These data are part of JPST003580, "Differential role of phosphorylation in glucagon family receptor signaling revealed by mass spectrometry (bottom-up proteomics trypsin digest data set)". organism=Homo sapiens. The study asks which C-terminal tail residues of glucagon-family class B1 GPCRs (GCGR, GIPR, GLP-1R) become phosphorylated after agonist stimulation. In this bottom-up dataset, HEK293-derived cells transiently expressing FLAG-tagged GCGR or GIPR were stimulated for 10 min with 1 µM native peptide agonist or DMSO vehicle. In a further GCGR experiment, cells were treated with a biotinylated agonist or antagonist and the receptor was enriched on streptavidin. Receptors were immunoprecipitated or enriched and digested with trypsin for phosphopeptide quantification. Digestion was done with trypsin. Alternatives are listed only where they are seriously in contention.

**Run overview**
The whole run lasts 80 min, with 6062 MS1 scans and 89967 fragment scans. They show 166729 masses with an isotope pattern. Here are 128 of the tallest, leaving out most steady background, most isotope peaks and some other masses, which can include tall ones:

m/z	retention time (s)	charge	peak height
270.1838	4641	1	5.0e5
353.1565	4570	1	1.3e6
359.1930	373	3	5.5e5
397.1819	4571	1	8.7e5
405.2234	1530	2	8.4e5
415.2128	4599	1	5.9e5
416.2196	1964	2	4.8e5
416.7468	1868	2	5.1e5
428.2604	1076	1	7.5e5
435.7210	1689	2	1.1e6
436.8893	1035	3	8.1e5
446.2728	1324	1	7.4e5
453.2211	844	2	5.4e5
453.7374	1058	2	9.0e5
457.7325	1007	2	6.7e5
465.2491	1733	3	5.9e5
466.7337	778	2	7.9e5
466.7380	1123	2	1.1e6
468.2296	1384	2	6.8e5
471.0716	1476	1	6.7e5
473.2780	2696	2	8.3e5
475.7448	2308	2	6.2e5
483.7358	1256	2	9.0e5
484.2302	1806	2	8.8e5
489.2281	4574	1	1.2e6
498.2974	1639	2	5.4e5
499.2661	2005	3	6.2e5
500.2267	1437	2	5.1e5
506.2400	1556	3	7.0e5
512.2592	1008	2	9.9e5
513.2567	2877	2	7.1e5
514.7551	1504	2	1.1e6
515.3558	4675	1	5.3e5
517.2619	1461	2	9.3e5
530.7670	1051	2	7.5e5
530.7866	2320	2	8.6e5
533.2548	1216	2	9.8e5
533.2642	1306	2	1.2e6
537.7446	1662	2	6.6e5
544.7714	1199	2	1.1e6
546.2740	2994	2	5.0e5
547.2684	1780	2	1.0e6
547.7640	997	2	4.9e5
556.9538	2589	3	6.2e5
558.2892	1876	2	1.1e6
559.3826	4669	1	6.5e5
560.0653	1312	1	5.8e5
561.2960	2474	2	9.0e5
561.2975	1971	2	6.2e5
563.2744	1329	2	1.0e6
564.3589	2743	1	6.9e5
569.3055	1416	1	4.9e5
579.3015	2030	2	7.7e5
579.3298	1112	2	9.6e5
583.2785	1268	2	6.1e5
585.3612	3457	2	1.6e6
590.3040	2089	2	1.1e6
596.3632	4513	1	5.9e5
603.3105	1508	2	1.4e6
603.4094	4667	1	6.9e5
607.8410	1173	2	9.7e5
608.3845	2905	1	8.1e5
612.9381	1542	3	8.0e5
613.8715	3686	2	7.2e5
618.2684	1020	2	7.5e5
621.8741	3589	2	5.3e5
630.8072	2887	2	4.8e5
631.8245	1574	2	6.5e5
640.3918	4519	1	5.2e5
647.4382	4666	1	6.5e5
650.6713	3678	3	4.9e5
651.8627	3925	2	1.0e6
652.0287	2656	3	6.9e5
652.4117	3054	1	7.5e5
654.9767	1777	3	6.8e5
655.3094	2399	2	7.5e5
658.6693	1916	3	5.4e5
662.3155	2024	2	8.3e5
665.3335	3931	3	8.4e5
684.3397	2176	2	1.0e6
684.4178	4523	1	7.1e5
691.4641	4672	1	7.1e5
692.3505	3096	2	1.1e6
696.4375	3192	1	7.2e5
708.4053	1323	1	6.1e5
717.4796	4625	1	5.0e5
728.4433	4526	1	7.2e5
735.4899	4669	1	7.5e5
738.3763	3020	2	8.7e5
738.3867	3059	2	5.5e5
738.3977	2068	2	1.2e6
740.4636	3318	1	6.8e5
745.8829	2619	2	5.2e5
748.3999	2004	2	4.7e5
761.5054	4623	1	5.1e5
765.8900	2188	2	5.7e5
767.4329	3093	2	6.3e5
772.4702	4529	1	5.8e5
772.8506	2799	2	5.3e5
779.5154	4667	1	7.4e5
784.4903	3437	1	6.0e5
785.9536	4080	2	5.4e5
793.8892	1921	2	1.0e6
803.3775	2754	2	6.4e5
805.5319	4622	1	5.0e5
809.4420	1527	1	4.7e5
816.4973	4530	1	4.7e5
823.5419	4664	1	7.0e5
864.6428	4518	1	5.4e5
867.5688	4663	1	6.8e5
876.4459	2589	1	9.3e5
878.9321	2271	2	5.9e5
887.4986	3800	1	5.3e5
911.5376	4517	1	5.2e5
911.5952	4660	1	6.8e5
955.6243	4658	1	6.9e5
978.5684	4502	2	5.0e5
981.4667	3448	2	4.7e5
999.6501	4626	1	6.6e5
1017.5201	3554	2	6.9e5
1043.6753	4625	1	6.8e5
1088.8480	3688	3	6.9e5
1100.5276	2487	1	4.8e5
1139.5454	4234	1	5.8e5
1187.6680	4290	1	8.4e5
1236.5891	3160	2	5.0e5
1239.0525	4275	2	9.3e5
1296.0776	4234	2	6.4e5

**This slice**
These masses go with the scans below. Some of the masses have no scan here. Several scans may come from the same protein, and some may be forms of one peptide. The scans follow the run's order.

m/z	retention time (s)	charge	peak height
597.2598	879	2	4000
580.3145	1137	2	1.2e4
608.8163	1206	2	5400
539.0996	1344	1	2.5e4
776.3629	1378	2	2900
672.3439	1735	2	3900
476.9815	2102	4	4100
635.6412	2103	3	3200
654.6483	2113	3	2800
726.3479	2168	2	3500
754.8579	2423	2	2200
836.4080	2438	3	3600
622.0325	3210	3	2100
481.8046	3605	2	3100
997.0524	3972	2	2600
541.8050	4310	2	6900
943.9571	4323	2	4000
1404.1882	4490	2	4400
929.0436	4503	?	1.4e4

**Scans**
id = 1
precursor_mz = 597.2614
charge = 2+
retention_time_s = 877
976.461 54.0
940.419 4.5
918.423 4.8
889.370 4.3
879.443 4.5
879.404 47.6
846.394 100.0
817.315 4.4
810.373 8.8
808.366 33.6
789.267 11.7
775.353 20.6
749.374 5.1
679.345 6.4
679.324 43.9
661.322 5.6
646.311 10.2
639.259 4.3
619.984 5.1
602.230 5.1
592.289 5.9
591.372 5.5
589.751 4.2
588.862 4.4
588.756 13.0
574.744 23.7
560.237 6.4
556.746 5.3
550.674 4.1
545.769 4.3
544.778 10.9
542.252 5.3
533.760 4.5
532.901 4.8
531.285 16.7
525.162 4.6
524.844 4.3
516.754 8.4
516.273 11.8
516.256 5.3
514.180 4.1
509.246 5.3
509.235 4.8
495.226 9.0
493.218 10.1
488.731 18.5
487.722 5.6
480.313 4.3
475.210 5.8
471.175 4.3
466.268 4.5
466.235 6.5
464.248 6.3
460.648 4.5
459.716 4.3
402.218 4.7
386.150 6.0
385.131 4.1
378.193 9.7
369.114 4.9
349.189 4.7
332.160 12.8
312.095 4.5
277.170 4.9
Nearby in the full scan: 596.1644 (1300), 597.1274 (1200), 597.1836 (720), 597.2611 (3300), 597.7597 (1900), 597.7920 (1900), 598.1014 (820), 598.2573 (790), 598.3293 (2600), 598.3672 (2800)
Peak assignments: 378.193 [y4], 386.150 [b3], 475.210 [y5-H2O], 488.731 [y10^2], 493.218 [y5], 588.756 [precursor-NH3^2], 592.289 [y6], 602.230 [b5], 661.322 [y7-H2O], 679.324 [y7], 808.366 [y8], 879.404 [y9], 976.461 [y10]
Peptide call: (cam)-C(cam)PAESVDSSGK (prob. 0.90)
Source protein: Ankycorbin (RAI14, Q9P0K7)

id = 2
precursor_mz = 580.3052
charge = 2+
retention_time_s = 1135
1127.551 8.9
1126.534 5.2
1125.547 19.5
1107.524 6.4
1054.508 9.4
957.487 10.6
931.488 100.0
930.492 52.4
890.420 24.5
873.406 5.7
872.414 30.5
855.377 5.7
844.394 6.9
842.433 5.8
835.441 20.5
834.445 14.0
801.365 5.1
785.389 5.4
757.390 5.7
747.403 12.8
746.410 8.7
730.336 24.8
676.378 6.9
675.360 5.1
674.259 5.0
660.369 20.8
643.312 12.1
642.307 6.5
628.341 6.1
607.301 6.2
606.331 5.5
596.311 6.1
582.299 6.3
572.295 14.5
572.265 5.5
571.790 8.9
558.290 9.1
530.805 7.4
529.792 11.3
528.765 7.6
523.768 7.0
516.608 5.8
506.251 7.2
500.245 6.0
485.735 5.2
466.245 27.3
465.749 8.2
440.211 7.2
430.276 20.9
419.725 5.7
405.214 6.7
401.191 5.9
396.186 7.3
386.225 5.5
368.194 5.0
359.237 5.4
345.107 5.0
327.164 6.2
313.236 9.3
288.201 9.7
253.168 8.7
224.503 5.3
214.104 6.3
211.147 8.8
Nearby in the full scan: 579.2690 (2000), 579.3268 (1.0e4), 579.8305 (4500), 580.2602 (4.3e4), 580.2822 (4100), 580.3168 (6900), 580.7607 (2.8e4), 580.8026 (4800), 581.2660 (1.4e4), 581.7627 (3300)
Peak assignments: 253.168 [b2-NH3], 288.201 [y2], 359.237 [y3], 368.194 [b3-NH3], 401.191 [b7^2], 430.276 [y4], 500.245 [b4], 523.768 [y9^2], 571.790 [precursor-NH3^2], 660.369 [y6], 730.336 [b6], 757.390 [y7-H2O], 801.365 [b7], 855.377 [b8-NH3], 872.414 [b8], 873.406 [y8-NH3], 890.420 [y8]
Peptide call: LRDDTEAAIR (prob. 0.99)
Source protein: Neurofilament medium polypeptide (NEFM, P07197)

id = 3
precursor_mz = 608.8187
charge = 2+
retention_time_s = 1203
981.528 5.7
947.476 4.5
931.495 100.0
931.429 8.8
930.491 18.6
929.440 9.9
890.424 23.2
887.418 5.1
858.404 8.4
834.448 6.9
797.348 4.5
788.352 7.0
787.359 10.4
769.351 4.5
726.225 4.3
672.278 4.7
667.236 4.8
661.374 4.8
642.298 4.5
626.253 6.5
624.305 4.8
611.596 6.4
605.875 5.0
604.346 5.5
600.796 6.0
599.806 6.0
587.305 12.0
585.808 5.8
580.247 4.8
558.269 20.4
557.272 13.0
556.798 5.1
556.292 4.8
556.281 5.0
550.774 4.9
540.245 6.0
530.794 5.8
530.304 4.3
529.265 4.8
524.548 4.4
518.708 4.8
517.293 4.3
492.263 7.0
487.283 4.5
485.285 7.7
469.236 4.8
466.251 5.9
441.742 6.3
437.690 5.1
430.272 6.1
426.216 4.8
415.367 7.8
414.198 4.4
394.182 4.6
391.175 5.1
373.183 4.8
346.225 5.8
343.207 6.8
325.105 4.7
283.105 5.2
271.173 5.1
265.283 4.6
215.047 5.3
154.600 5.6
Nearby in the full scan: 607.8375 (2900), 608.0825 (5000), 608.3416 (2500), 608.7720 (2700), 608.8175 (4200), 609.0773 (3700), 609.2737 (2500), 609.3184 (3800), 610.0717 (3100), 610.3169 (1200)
Peak assignments: 271.173 [y2-NH3], 394.182 [b6^2], 430.272 [y4], 540.245 [b4-NH3], 557.272 [b4], 599.806 [precursor-H2O^2], 769.351 [b6-H2O], 787.359 [b6], 858.404 [b7], 890.424 [y8], 929.440 [b8]
Peptide call: (cam)-LRDDTEAAIR (prob. 0.45)
Source protein: Neurofilament medium polypeptide (NEFM, P07197), if the peptide is right

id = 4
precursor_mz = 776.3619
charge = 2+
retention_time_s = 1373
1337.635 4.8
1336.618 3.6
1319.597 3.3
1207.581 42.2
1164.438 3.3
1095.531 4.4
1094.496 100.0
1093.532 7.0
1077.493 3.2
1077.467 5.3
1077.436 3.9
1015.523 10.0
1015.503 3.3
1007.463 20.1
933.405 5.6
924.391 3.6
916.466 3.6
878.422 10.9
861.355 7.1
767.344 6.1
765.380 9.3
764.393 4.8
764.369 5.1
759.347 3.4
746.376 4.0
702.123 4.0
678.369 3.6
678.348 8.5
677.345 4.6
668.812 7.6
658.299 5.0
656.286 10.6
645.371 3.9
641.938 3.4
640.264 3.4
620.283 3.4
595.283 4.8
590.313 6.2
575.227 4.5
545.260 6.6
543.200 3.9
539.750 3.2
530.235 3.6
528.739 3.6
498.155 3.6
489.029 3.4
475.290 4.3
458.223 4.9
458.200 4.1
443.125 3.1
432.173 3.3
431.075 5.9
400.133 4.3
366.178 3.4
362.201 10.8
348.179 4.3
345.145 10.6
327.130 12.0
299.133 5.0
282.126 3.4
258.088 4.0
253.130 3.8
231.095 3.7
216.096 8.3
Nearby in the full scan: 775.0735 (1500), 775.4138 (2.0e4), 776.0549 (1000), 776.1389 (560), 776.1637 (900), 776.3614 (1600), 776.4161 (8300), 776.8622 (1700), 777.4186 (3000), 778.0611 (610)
Peak assignments: 216.096 [b2], 231.095 [internal TE], 327.130 [b3-H2O], 345.145 [b3], 362.201 [y3], 458.223 [b4], 475.290 [y4], 545.260 [b5], 590.313 [y5], 595.283 [y11-H2O^2], 656.286 [b6-H2O], 668.812 [y12^2], 677.345 [y6], 746.376 [y7-H2O], 764.369 [y7], 767.344 [precursor-H2O^2], 878.422 [y8], 1007.463 [y9], 1077.436 [b10], 1077.467 [y10-NH3], 1094.496 [y10], 1207.581 [y11], 1319.597 [y12-NH3], 1336.618 [y12]
Peptide call: NTEISENSSDLSQK (prob. 0.99)
Source protein: Ankycorbin (RAI14, Q9P0K7)

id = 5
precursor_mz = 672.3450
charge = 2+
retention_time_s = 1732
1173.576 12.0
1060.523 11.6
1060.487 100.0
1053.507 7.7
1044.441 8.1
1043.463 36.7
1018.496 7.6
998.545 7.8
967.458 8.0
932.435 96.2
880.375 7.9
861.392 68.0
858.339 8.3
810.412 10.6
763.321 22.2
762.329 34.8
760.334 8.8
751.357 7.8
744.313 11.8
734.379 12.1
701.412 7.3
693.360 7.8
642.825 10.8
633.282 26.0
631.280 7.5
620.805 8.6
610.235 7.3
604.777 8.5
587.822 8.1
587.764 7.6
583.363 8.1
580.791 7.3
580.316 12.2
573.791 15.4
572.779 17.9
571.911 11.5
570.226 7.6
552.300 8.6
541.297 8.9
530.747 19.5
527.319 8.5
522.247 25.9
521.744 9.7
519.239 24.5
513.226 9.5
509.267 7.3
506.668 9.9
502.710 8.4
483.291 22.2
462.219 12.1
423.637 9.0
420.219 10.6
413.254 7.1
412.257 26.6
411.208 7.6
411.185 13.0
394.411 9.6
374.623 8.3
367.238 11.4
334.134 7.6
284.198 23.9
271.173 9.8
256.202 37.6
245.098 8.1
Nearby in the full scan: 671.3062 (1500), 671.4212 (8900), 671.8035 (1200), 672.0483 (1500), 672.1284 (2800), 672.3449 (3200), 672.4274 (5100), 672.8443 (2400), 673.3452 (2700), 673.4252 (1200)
Peak assignments: 256.202 [a2], 284.198 [b2], 412.257 [b3], 462.219 [y4], 483.291 [b4], 519.239 [y5], 521.744 [y10-H2O^2], 530.747 [y10^2], 633.282 [y6], 744.313 [y7-H2O], 762.329 [y7], 861.392 [y8], 932.435 [y9], 1043.463 [y10-NH3], 1060.487 [y10], 1173.576 [y11]
Peptide call: (cam)-LLQAVENGDAEK (prob. 0.85)
Source protein: Ankycorbin (RAI14, Q9P0K7)

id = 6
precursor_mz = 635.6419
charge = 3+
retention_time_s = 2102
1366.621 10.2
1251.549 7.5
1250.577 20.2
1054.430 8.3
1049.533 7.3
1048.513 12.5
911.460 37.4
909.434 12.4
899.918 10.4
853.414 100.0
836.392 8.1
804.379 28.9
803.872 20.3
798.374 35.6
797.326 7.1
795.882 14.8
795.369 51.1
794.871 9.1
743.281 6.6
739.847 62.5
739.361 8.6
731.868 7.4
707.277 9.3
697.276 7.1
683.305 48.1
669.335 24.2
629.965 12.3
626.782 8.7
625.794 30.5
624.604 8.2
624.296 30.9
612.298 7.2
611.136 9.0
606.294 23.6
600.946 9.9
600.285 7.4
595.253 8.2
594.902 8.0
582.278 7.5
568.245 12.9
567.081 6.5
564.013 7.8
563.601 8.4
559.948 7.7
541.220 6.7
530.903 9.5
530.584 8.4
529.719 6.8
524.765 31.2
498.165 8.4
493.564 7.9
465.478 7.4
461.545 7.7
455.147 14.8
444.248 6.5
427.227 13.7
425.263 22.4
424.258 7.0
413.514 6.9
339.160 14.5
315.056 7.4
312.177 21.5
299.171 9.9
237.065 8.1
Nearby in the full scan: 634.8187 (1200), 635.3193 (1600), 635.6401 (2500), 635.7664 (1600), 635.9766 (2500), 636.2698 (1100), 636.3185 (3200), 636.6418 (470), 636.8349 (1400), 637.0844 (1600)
Peak assignments: 299.171 [b3], 312.177 [y2], 425.263 [y3], 427.227 [b4], 524.765 [y8^2], 582.278 [y9^2], 625.794 [y10^2], 629.965 [precursor-NH3^3], 669.335 [y5], 683.305 [b12^2], 739.847 [y12^2], 794.871 [y13-H2O^2], 795.369 [y13-NH3^2], 798.374 [y6], 803.872 [y13^2], 804.379 [y13^2 M+1], 853.414 [y14^2], 911.460 [y7], 1048.513 [y8], 1250.577 [y10]
Peptide call: AQVQLDSDHLEEDIHR (prob. 0.99)
Source protein: Neurofilament medium polypeptide (NEFM, P07197)

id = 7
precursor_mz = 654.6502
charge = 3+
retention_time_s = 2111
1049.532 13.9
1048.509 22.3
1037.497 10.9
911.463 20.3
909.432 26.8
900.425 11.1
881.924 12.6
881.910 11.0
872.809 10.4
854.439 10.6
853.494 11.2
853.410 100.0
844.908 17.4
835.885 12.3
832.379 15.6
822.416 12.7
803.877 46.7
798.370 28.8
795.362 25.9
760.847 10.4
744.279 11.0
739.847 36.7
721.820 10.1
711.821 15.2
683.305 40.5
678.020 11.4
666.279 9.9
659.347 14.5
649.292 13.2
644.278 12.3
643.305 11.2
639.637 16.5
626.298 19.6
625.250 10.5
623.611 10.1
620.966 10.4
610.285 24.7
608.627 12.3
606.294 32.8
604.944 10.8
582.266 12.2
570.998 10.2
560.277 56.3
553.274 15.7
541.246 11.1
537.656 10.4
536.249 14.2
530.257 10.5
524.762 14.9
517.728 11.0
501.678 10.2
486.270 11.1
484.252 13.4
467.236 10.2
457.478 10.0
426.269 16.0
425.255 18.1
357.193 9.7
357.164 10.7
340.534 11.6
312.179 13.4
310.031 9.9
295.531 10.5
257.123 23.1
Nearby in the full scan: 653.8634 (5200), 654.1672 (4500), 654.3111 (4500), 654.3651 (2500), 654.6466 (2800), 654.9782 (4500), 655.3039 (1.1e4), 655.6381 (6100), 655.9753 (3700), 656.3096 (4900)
Compared with scan 6, this peptide measures about 57.02 Da heavier. Recurring here: scan 6's y6, y7, y8, y8^2, y9^2, y12^2, y13^2 and y14^2. Moved by the same mass, divided by the ion's charge: that scan's b4 to 484.252, b12^2 to 711.821.
Peak assignments: 257.123 [b2], 312.179 [y2], 425.255 [y3], 484.252 [b4], 517.728 [b9-NH3^2], 524.762 [y8^2], 582.266 [y9^2], 683.305 [y11^2], 711.821 [b12^2], 739.847 [y12^2], 795.362 [y13-NH3^2], 798.370 [y6], 803.877 [y13^2], 844.908 [y14-NH3^2], 853.410 [y14^2], 911.463 [y7], 1048.509 [y8]
Peptide call: (cam)-AQVQLDSDHLEEDIHR (prob. 0.70)
Source protein: Neurofilament medium polypeptide (NEFM, P07197), if the peptide is right

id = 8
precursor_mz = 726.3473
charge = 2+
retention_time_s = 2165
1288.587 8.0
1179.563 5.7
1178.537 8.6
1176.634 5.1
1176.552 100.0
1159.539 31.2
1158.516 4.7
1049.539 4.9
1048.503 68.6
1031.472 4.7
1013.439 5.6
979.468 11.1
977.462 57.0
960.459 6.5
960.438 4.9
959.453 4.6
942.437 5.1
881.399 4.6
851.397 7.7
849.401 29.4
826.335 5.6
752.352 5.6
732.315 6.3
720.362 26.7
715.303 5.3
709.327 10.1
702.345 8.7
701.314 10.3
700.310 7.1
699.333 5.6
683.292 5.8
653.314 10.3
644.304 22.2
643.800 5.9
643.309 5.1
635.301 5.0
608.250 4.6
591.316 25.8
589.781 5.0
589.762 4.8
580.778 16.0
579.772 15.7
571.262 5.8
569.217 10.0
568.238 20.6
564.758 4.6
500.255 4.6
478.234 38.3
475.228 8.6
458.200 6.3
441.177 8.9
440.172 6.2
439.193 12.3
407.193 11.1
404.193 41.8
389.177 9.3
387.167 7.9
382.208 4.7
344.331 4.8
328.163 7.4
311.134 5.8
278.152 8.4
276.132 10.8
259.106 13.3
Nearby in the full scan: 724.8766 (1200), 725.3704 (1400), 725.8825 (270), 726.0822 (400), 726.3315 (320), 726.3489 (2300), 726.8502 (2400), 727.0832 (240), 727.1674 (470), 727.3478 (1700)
Peak assignments: 259.106 [b2-NH3], 276.132 [b2], 278.152 [y2], 328.163 [internal QQA], 387.167 [b3-NH3], 404.193 [b3], 407.193 [y3], 458.200 [b4-NH3], 475.228 [b4], 478.234 [y4], 579.772 [y10-H2O^2], 591.316 [y5], 643.800 [y11-H2O^2], 644.304 [y11-NH3^2], 702.345 [y6-H2O], 715.303 [b6-NH3], 720.362 [y6], 849.401 [y7], 959.453 [y8-H2O], 960.438 [y8-NH3], 977.462 [y8], 1031.472 [y9-NH3], 1048.503 [y9], 1159.539 [y10-NH3], 1176.552 [y10]
Peptide call: FQQAQEELAEMK (prob. 0.99)
Source protein: Ankycorbin (RAI14, Q9P0K7)

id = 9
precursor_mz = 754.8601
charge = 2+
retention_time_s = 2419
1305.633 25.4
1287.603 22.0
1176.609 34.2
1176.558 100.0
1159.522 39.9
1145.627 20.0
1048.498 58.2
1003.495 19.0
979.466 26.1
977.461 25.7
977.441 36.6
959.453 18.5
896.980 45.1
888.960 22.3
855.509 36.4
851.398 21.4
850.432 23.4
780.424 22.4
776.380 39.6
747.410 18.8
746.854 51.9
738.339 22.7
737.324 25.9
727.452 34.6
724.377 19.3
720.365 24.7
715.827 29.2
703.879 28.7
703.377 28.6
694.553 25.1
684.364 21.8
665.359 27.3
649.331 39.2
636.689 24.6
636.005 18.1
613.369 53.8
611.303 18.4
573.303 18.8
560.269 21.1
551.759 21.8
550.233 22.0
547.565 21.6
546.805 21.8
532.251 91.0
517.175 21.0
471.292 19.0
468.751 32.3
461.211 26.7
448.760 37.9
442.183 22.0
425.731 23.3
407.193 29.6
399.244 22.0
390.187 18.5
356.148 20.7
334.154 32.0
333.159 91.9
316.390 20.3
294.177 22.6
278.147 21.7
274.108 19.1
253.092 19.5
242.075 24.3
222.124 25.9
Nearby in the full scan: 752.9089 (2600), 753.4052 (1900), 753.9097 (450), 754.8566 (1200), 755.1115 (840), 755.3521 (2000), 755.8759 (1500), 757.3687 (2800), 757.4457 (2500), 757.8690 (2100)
Peak assignments: 333.159 [b2], 407.193 [y3], 461.211 [b3], 532.251 [b4], 573.303 [y5-H2O], 720.365 [y6], 959.453 [y8-H2O], 977.461 [y8], 1048.498 [y9], 1159.522 [y10-NH3], 1176.558 [y10], 1287.603 [y11-NH3]
Peptide call: (cam)-FQQAQEELAEMK (prob. 0.40)
Source protein: Ankycorbin (RAI14, Q9P0K7), if the peptide is right

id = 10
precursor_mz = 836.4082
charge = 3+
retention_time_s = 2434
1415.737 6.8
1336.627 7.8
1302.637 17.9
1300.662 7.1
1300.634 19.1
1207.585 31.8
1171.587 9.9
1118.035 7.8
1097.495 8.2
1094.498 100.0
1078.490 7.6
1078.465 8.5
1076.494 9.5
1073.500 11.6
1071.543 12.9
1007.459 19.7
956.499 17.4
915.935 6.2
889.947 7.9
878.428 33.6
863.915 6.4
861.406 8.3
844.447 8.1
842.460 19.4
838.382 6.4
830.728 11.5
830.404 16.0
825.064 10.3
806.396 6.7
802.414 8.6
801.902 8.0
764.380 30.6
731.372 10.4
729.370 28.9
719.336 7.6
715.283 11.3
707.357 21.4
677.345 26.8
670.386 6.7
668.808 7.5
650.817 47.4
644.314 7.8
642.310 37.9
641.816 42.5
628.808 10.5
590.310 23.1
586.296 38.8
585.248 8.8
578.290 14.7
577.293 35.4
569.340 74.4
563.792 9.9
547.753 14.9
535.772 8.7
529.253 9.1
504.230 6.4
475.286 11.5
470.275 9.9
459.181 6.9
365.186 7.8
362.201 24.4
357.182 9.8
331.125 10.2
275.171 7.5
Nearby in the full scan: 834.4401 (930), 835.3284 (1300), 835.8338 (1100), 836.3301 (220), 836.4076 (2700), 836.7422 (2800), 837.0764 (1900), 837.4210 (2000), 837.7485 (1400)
Compared with scan 4, this peptide measures about 955.49 Da heavier. The peaks in common include scan 4's y6, y7, y8, y9, y10, y11, y12 and y12^2. Shifted by that mass: scan 4's b2 to 1171.587 (b10 here), b3 to 1300.634 (b11 here).
Peak assignments: 275.171 [y2], 331.125 [internal SEN], 357.182 [b3], 362.201 [y3], 365.186 [b6^2], 459.181 [internal NNTE], 470.275 [b4], 475.286 [y4], 504.230 [y9^2], 535.772 [b9^2], 547.753 [y10^2], 569.340 [b5], 577.293 [b10-H2O^2], 586.296 [b10^2], 590.310 [y5], 641.816 [b11-H2O^2], 642.310 [b11-NH3^2], 650.817 [b11^2], 668.808 [y12^2], 677.345 [y6], 707.357 [b12^2], 719.336 [y13^2], 729.370 [b6], 764.380 [y7], 806.396 [b14-H2O^2], 830.404 [precursor-H2O^3], 830.728 [precursor-NH3^3], 842.460 [b7], 861.406 [y8-NH3], 863.915 [b15-NH3^2], 878.428 [y8], 915.935 [b16^2], 956.499 [b8], 1007.459 [y9], 1073.500 [b19^2], 1076.494 [y10-H2O], 1094.498 [y10], 1171.587 [b10], 1207.585 [y11], 1300.634 [b11], 1336.627 [y12]
Peptide call: RAELVC(cam)LNNTEISENSSDLSQK (prob. 0.99)
Source protein: Ankycorbin (RAI14, Q9P0K7)

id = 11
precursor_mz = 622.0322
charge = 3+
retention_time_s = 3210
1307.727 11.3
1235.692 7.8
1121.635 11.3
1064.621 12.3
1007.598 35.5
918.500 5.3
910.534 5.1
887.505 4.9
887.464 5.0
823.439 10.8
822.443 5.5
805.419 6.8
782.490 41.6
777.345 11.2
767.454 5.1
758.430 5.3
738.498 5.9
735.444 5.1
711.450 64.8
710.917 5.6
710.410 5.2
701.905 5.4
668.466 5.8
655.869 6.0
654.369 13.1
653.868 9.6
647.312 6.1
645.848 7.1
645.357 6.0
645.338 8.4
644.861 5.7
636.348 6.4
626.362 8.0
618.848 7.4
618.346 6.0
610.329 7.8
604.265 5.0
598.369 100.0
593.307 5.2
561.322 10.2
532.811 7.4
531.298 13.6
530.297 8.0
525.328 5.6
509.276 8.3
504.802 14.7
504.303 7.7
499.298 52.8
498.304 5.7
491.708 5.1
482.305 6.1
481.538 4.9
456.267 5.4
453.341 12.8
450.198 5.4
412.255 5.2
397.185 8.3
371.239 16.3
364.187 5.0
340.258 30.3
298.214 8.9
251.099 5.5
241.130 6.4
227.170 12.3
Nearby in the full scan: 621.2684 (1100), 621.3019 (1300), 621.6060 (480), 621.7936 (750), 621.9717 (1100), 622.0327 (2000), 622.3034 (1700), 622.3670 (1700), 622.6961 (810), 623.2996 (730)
Peak assignments: 340.258 [b3], 453.341 [b4], 735.444 [b8-NH3], 887.505 [y7]
Peptide call: LIILANGGPQALVQIM(cam)R (prob. 0.35)
Source protein: Junction plakoglobin (JUP, P14923), if the peptide is right

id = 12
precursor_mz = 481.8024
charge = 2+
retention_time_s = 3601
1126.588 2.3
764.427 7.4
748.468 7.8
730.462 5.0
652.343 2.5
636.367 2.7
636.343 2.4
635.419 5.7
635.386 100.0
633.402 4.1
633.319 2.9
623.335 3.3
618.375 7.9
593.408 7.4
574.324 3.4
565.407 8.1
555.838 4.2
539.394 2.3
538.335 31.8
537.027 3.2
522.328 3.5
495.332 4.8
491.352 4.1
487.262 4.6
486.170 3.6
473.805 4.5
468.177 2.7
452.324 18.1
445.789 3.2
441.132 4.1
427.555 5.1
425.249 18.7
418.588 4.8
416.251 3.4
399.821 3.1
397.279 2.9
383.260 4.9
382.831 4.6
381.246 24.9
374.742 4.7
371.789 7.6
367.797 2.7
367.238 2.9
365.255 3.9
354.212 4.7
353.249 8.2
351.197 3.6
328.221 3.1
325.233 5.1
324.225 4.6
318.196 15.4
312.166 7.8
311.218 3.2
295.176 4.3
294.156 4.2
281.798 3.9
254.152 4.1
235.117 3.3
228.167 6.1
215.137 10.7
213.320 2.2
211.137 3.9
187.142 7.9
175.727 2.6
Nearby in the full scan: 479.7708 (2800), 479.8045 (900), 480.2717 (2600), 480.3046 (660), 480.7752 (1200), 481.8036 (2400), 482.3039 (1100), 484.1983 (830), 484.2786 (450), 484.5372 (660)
Peak assignments: none made
Peptide call: not identified

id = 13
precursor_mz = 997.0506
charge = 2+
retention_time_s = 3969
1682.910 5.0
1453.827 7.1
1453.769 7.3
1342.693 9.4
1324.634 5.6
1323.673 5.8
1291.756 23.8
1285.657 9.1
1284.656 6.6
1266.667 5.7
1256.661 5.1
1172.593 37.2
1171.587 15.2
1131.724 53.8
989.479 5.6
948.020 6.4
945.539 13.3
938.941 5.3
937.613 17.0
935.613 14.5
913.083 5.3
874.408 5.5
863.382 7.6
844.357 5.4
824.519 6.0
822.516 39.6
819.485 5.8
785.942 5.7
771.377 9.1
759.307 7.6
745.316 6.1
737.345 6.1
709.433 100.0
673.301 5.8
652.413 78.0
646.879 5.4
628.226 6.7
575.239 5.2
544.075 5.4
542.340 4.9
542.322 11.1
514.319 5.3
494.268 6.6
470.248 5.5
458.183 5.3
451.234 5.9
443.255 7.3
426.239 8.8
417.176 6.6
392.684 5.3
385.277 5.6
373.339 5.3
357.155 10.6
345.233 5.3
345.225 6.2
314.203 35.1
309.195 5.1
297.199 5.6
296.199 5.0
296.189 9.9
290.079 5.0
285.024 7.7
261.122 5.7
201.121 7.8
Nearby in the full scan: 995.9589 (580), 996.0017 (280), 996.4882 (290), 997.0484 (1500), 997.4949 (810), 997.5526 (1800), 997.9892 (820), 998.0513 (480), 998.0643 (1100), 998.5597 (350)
Peak assignments: 201.121 [b2], 290.079 [internal EC(cam)], 296.199 [b3-H2O], 314.203 [b3], 345.225 [y3], 514.319 [a5], 542.322 [b5], 652.413 [y6], 709.433 [y7], 822.516 [y8], 844.357 [b7-H2O], 935.613 [y9], 1131.724 [y11], 1171.587 [b10], 1266.667 [b11-H2O], 1284.656 [b11], 1285.657 [b11 M+1], 1291.756 [y12], 1323.673 [b12-H2O]
Peptide call: VTIVEC(cam)C(cam)PVLLGPPLLGR (prob. 0.99)
Source protein: Monocarboxylate transporter 1 (SLC16A1, P53985)

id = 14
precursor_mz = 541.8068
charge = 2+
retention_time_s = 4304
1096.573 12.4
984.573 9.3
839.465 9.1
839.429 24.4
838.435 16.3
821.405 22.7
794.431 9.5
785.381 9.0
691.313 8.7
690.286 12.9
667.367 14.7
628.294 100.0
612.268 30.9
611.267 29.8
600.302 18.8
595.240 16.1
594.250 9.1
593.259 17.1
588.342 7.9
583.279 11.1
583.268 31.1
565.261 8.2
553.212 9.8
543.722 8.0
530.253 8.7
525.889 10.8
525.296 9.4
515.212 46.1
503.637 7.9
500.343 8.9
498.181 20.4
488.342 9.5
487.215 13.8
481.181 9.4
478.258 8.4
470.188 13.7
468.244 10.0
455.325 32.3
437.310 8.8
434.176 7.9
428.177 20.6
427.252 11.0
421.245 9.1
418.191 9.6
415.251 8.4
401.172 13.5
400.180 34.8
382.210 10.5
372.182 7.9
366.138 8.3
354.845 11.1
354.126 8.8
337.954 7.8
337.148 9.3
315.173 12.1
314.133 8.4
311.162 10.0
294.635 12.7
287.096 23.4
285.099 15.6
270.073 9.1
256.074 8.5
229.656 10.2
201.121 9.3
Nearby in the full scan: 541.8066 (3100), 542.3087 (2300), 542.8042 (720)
Peak assignments: 201.121 [a2], 382.210 [internal GNIP], 401.172 [b4], 455.325 [y4], 487.215 [a5], 498.181 [b5-NH3], 515.212 [b5], 600.302 [a6], 611.267 [b6-NH3], 628.294 [b6], 821.405 [b8-NH3], 838.435 [b8]
Peptide call: DLDGNIPLLL (prob. 0.70)
Source protein: Ankycorbin (RAI14, Q9P0K7), if the peptide is right

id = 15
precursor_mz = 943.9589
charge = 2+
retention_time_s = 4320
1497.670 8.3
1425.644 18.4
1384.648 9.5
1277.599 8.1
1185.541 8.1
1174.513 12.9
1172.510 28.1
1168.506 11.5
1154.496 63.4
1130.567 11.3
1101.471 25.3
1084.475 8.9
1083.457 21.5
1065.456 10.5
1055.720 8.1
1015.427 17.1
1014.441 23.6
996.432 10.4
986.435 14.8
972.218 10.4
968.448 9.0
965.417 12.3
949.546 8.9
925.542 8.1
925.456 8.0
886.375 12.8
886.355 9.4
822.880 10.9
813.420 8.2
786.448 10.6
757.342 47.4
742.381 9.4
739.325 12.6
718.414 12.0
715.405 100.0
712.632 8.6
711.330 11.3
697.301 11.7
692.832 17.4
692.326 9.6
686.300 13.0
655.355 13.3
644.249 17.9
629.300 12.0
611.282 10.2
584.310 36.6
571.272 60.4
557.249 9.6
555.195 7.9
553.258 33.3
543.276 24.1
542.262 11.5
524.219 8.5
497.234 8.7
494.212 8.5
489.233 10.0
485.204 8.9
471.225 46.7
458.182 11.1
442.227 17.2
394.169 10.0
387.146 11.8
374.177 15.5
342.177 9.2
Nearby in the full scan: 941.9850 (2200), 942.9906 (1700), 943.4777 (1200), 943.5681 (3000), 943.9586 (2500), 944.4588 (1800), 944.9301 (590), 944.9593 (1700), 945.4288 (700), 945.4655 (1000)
Peak assignments: 374.177 [internal LME], 387.146 [b4], 458.182 [b5], 471.225 [internal PLME], 543.276 [a6], 553.258 [b6-H2O], 571.272 [b6], 584.310 [internal PLMEL], 686.300 [b7], 715.405 [y6], 739.325 [b8-H2O], 757.342 [b8], 786.448 [y7], 886.375 [b9], 996.432 [b11-H2O], 1014.441 [b11], 1083.457 [b12-H2O], 1101.471 [b12], 1130.567 [y11], 1154.496 [b13-H2O], 1172.510 [b13]
Peptide call: EAADAIDAEGASAPLMELL (prob. 0.99)
Source protein: Junction plakoglobin (JUP, P14923)

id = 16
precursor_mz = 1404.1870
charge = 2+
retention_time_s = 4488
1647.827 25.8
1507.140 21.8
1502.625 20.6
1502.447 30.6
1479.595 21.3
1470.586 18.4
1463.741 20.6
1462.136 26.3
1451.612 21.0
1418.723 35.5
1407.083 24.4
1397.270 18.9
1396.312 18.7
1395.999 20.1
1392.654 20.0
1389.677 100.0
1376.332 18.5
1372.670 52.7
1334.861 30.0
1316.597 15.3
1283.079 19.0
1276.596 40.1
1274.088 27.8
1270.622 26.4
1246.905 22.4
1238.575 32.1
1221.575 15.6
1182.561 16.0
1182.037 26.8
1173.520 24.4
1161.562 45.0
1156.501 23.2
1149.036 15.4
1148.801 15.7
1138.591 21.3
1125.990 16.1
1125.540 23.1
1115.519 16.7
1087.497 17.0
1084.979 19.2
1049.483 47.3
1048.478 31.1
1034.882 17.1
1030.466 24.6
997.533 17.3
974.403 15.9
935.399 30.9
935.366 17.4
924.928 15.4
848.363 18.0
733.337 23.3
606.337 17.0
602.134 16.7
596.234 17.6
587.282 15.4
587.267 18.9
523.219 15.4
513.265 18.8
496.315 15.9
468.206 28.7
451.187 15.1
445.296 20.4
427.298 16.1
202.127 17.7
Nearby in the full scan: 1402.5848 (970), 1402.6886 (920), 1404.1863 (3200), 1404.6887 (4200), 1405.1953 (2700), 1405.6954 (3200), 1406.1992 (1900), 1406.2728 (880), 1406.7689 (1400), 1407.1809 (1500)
Peak assignments: 427.298 [y4-H2O], 445.296 [y4], 587.267 [b6-H2O], 733.337 [b8], 848.363 [b9], 935.399 [b10], 1030.466 [b11-H2O], 1048.478 [b11], 1161.562 [b12], 1276.596 [b13], 1389.677 [b14], 1418.723 [y13]
Peptide call: LSDSTTGADSLLDISSEADQQDLLSLL (prob. 0.90)
Source protein: Ankycorbin (RAI14, Q9P0K7)

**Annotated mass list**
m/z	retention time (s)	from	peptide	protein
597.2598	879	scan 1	(cam)-C(cam)PAESVDSSGK	RAI14
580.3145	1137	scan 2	LRDDTEAAIR	NEFM
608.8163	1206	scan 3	(cam)-LRDDTEAAIR (only a guess)	NEFM, if the peptide is right
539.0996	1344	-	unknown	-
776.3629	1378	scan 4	NTEISENSSDLSQK	RAI14
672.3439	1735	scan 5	(cam)-LLQAVENGDAEK	RAI14
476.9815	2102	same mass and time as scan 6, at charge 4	AQVQLDSDHLEEDIHR	NEFM
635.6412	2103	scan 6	AQVQLDSDHLEEDIHR	NEFM
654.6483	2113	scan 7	(cam)-AQVQLDSDHLEEDIHR (uncertain)	NEFM, if the peptide is right
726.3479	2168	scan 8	FQQAQEELAEMK	RAI14
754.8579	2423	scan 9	(cam)-FQQAQEELAEMK (only a guess)	RAI14, if the peptide is right
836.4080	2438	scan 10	RAELVC(cam)LNNTEISENSSDLSQK	RAI14
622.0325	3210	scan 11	LIILANGGPQALVQIM(cam)R (only a guess)	JUP, if the peptide is right
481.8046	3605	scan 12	unknown	-
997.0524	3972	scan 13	VTIVEC(cam)C(cam)PVLLGPPLLGR	SLC16A1
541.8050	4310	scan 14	DLDGNIPLLL (uncertain)	RAI14, if the peptide is right
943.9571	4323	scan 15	EAADAIDAEGASAPLMELL	JUP
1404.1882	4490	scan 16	LSDSTTGADSLLDISSEADQQDLLSLL	RAI14
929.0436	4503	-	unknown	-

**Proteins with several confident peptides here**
- Scans 1, 4, 5, 8, 10 and 16: 6 peptides of Ankycorbin (RAI14, Q9P0K7). These scans cover residues 23-34, 110-120, 326-352, 463-484 and 856-867 of its 980 residues. Scans 9 and 14 may belong here too.
- Scans 2 and 6: 2 peptides of Neurofilament medium polypeptide (NEFM, P07197). These scans cover residues 169-184 and 195-204 of its 916 residues. Scans 3 and 7 may belong here too.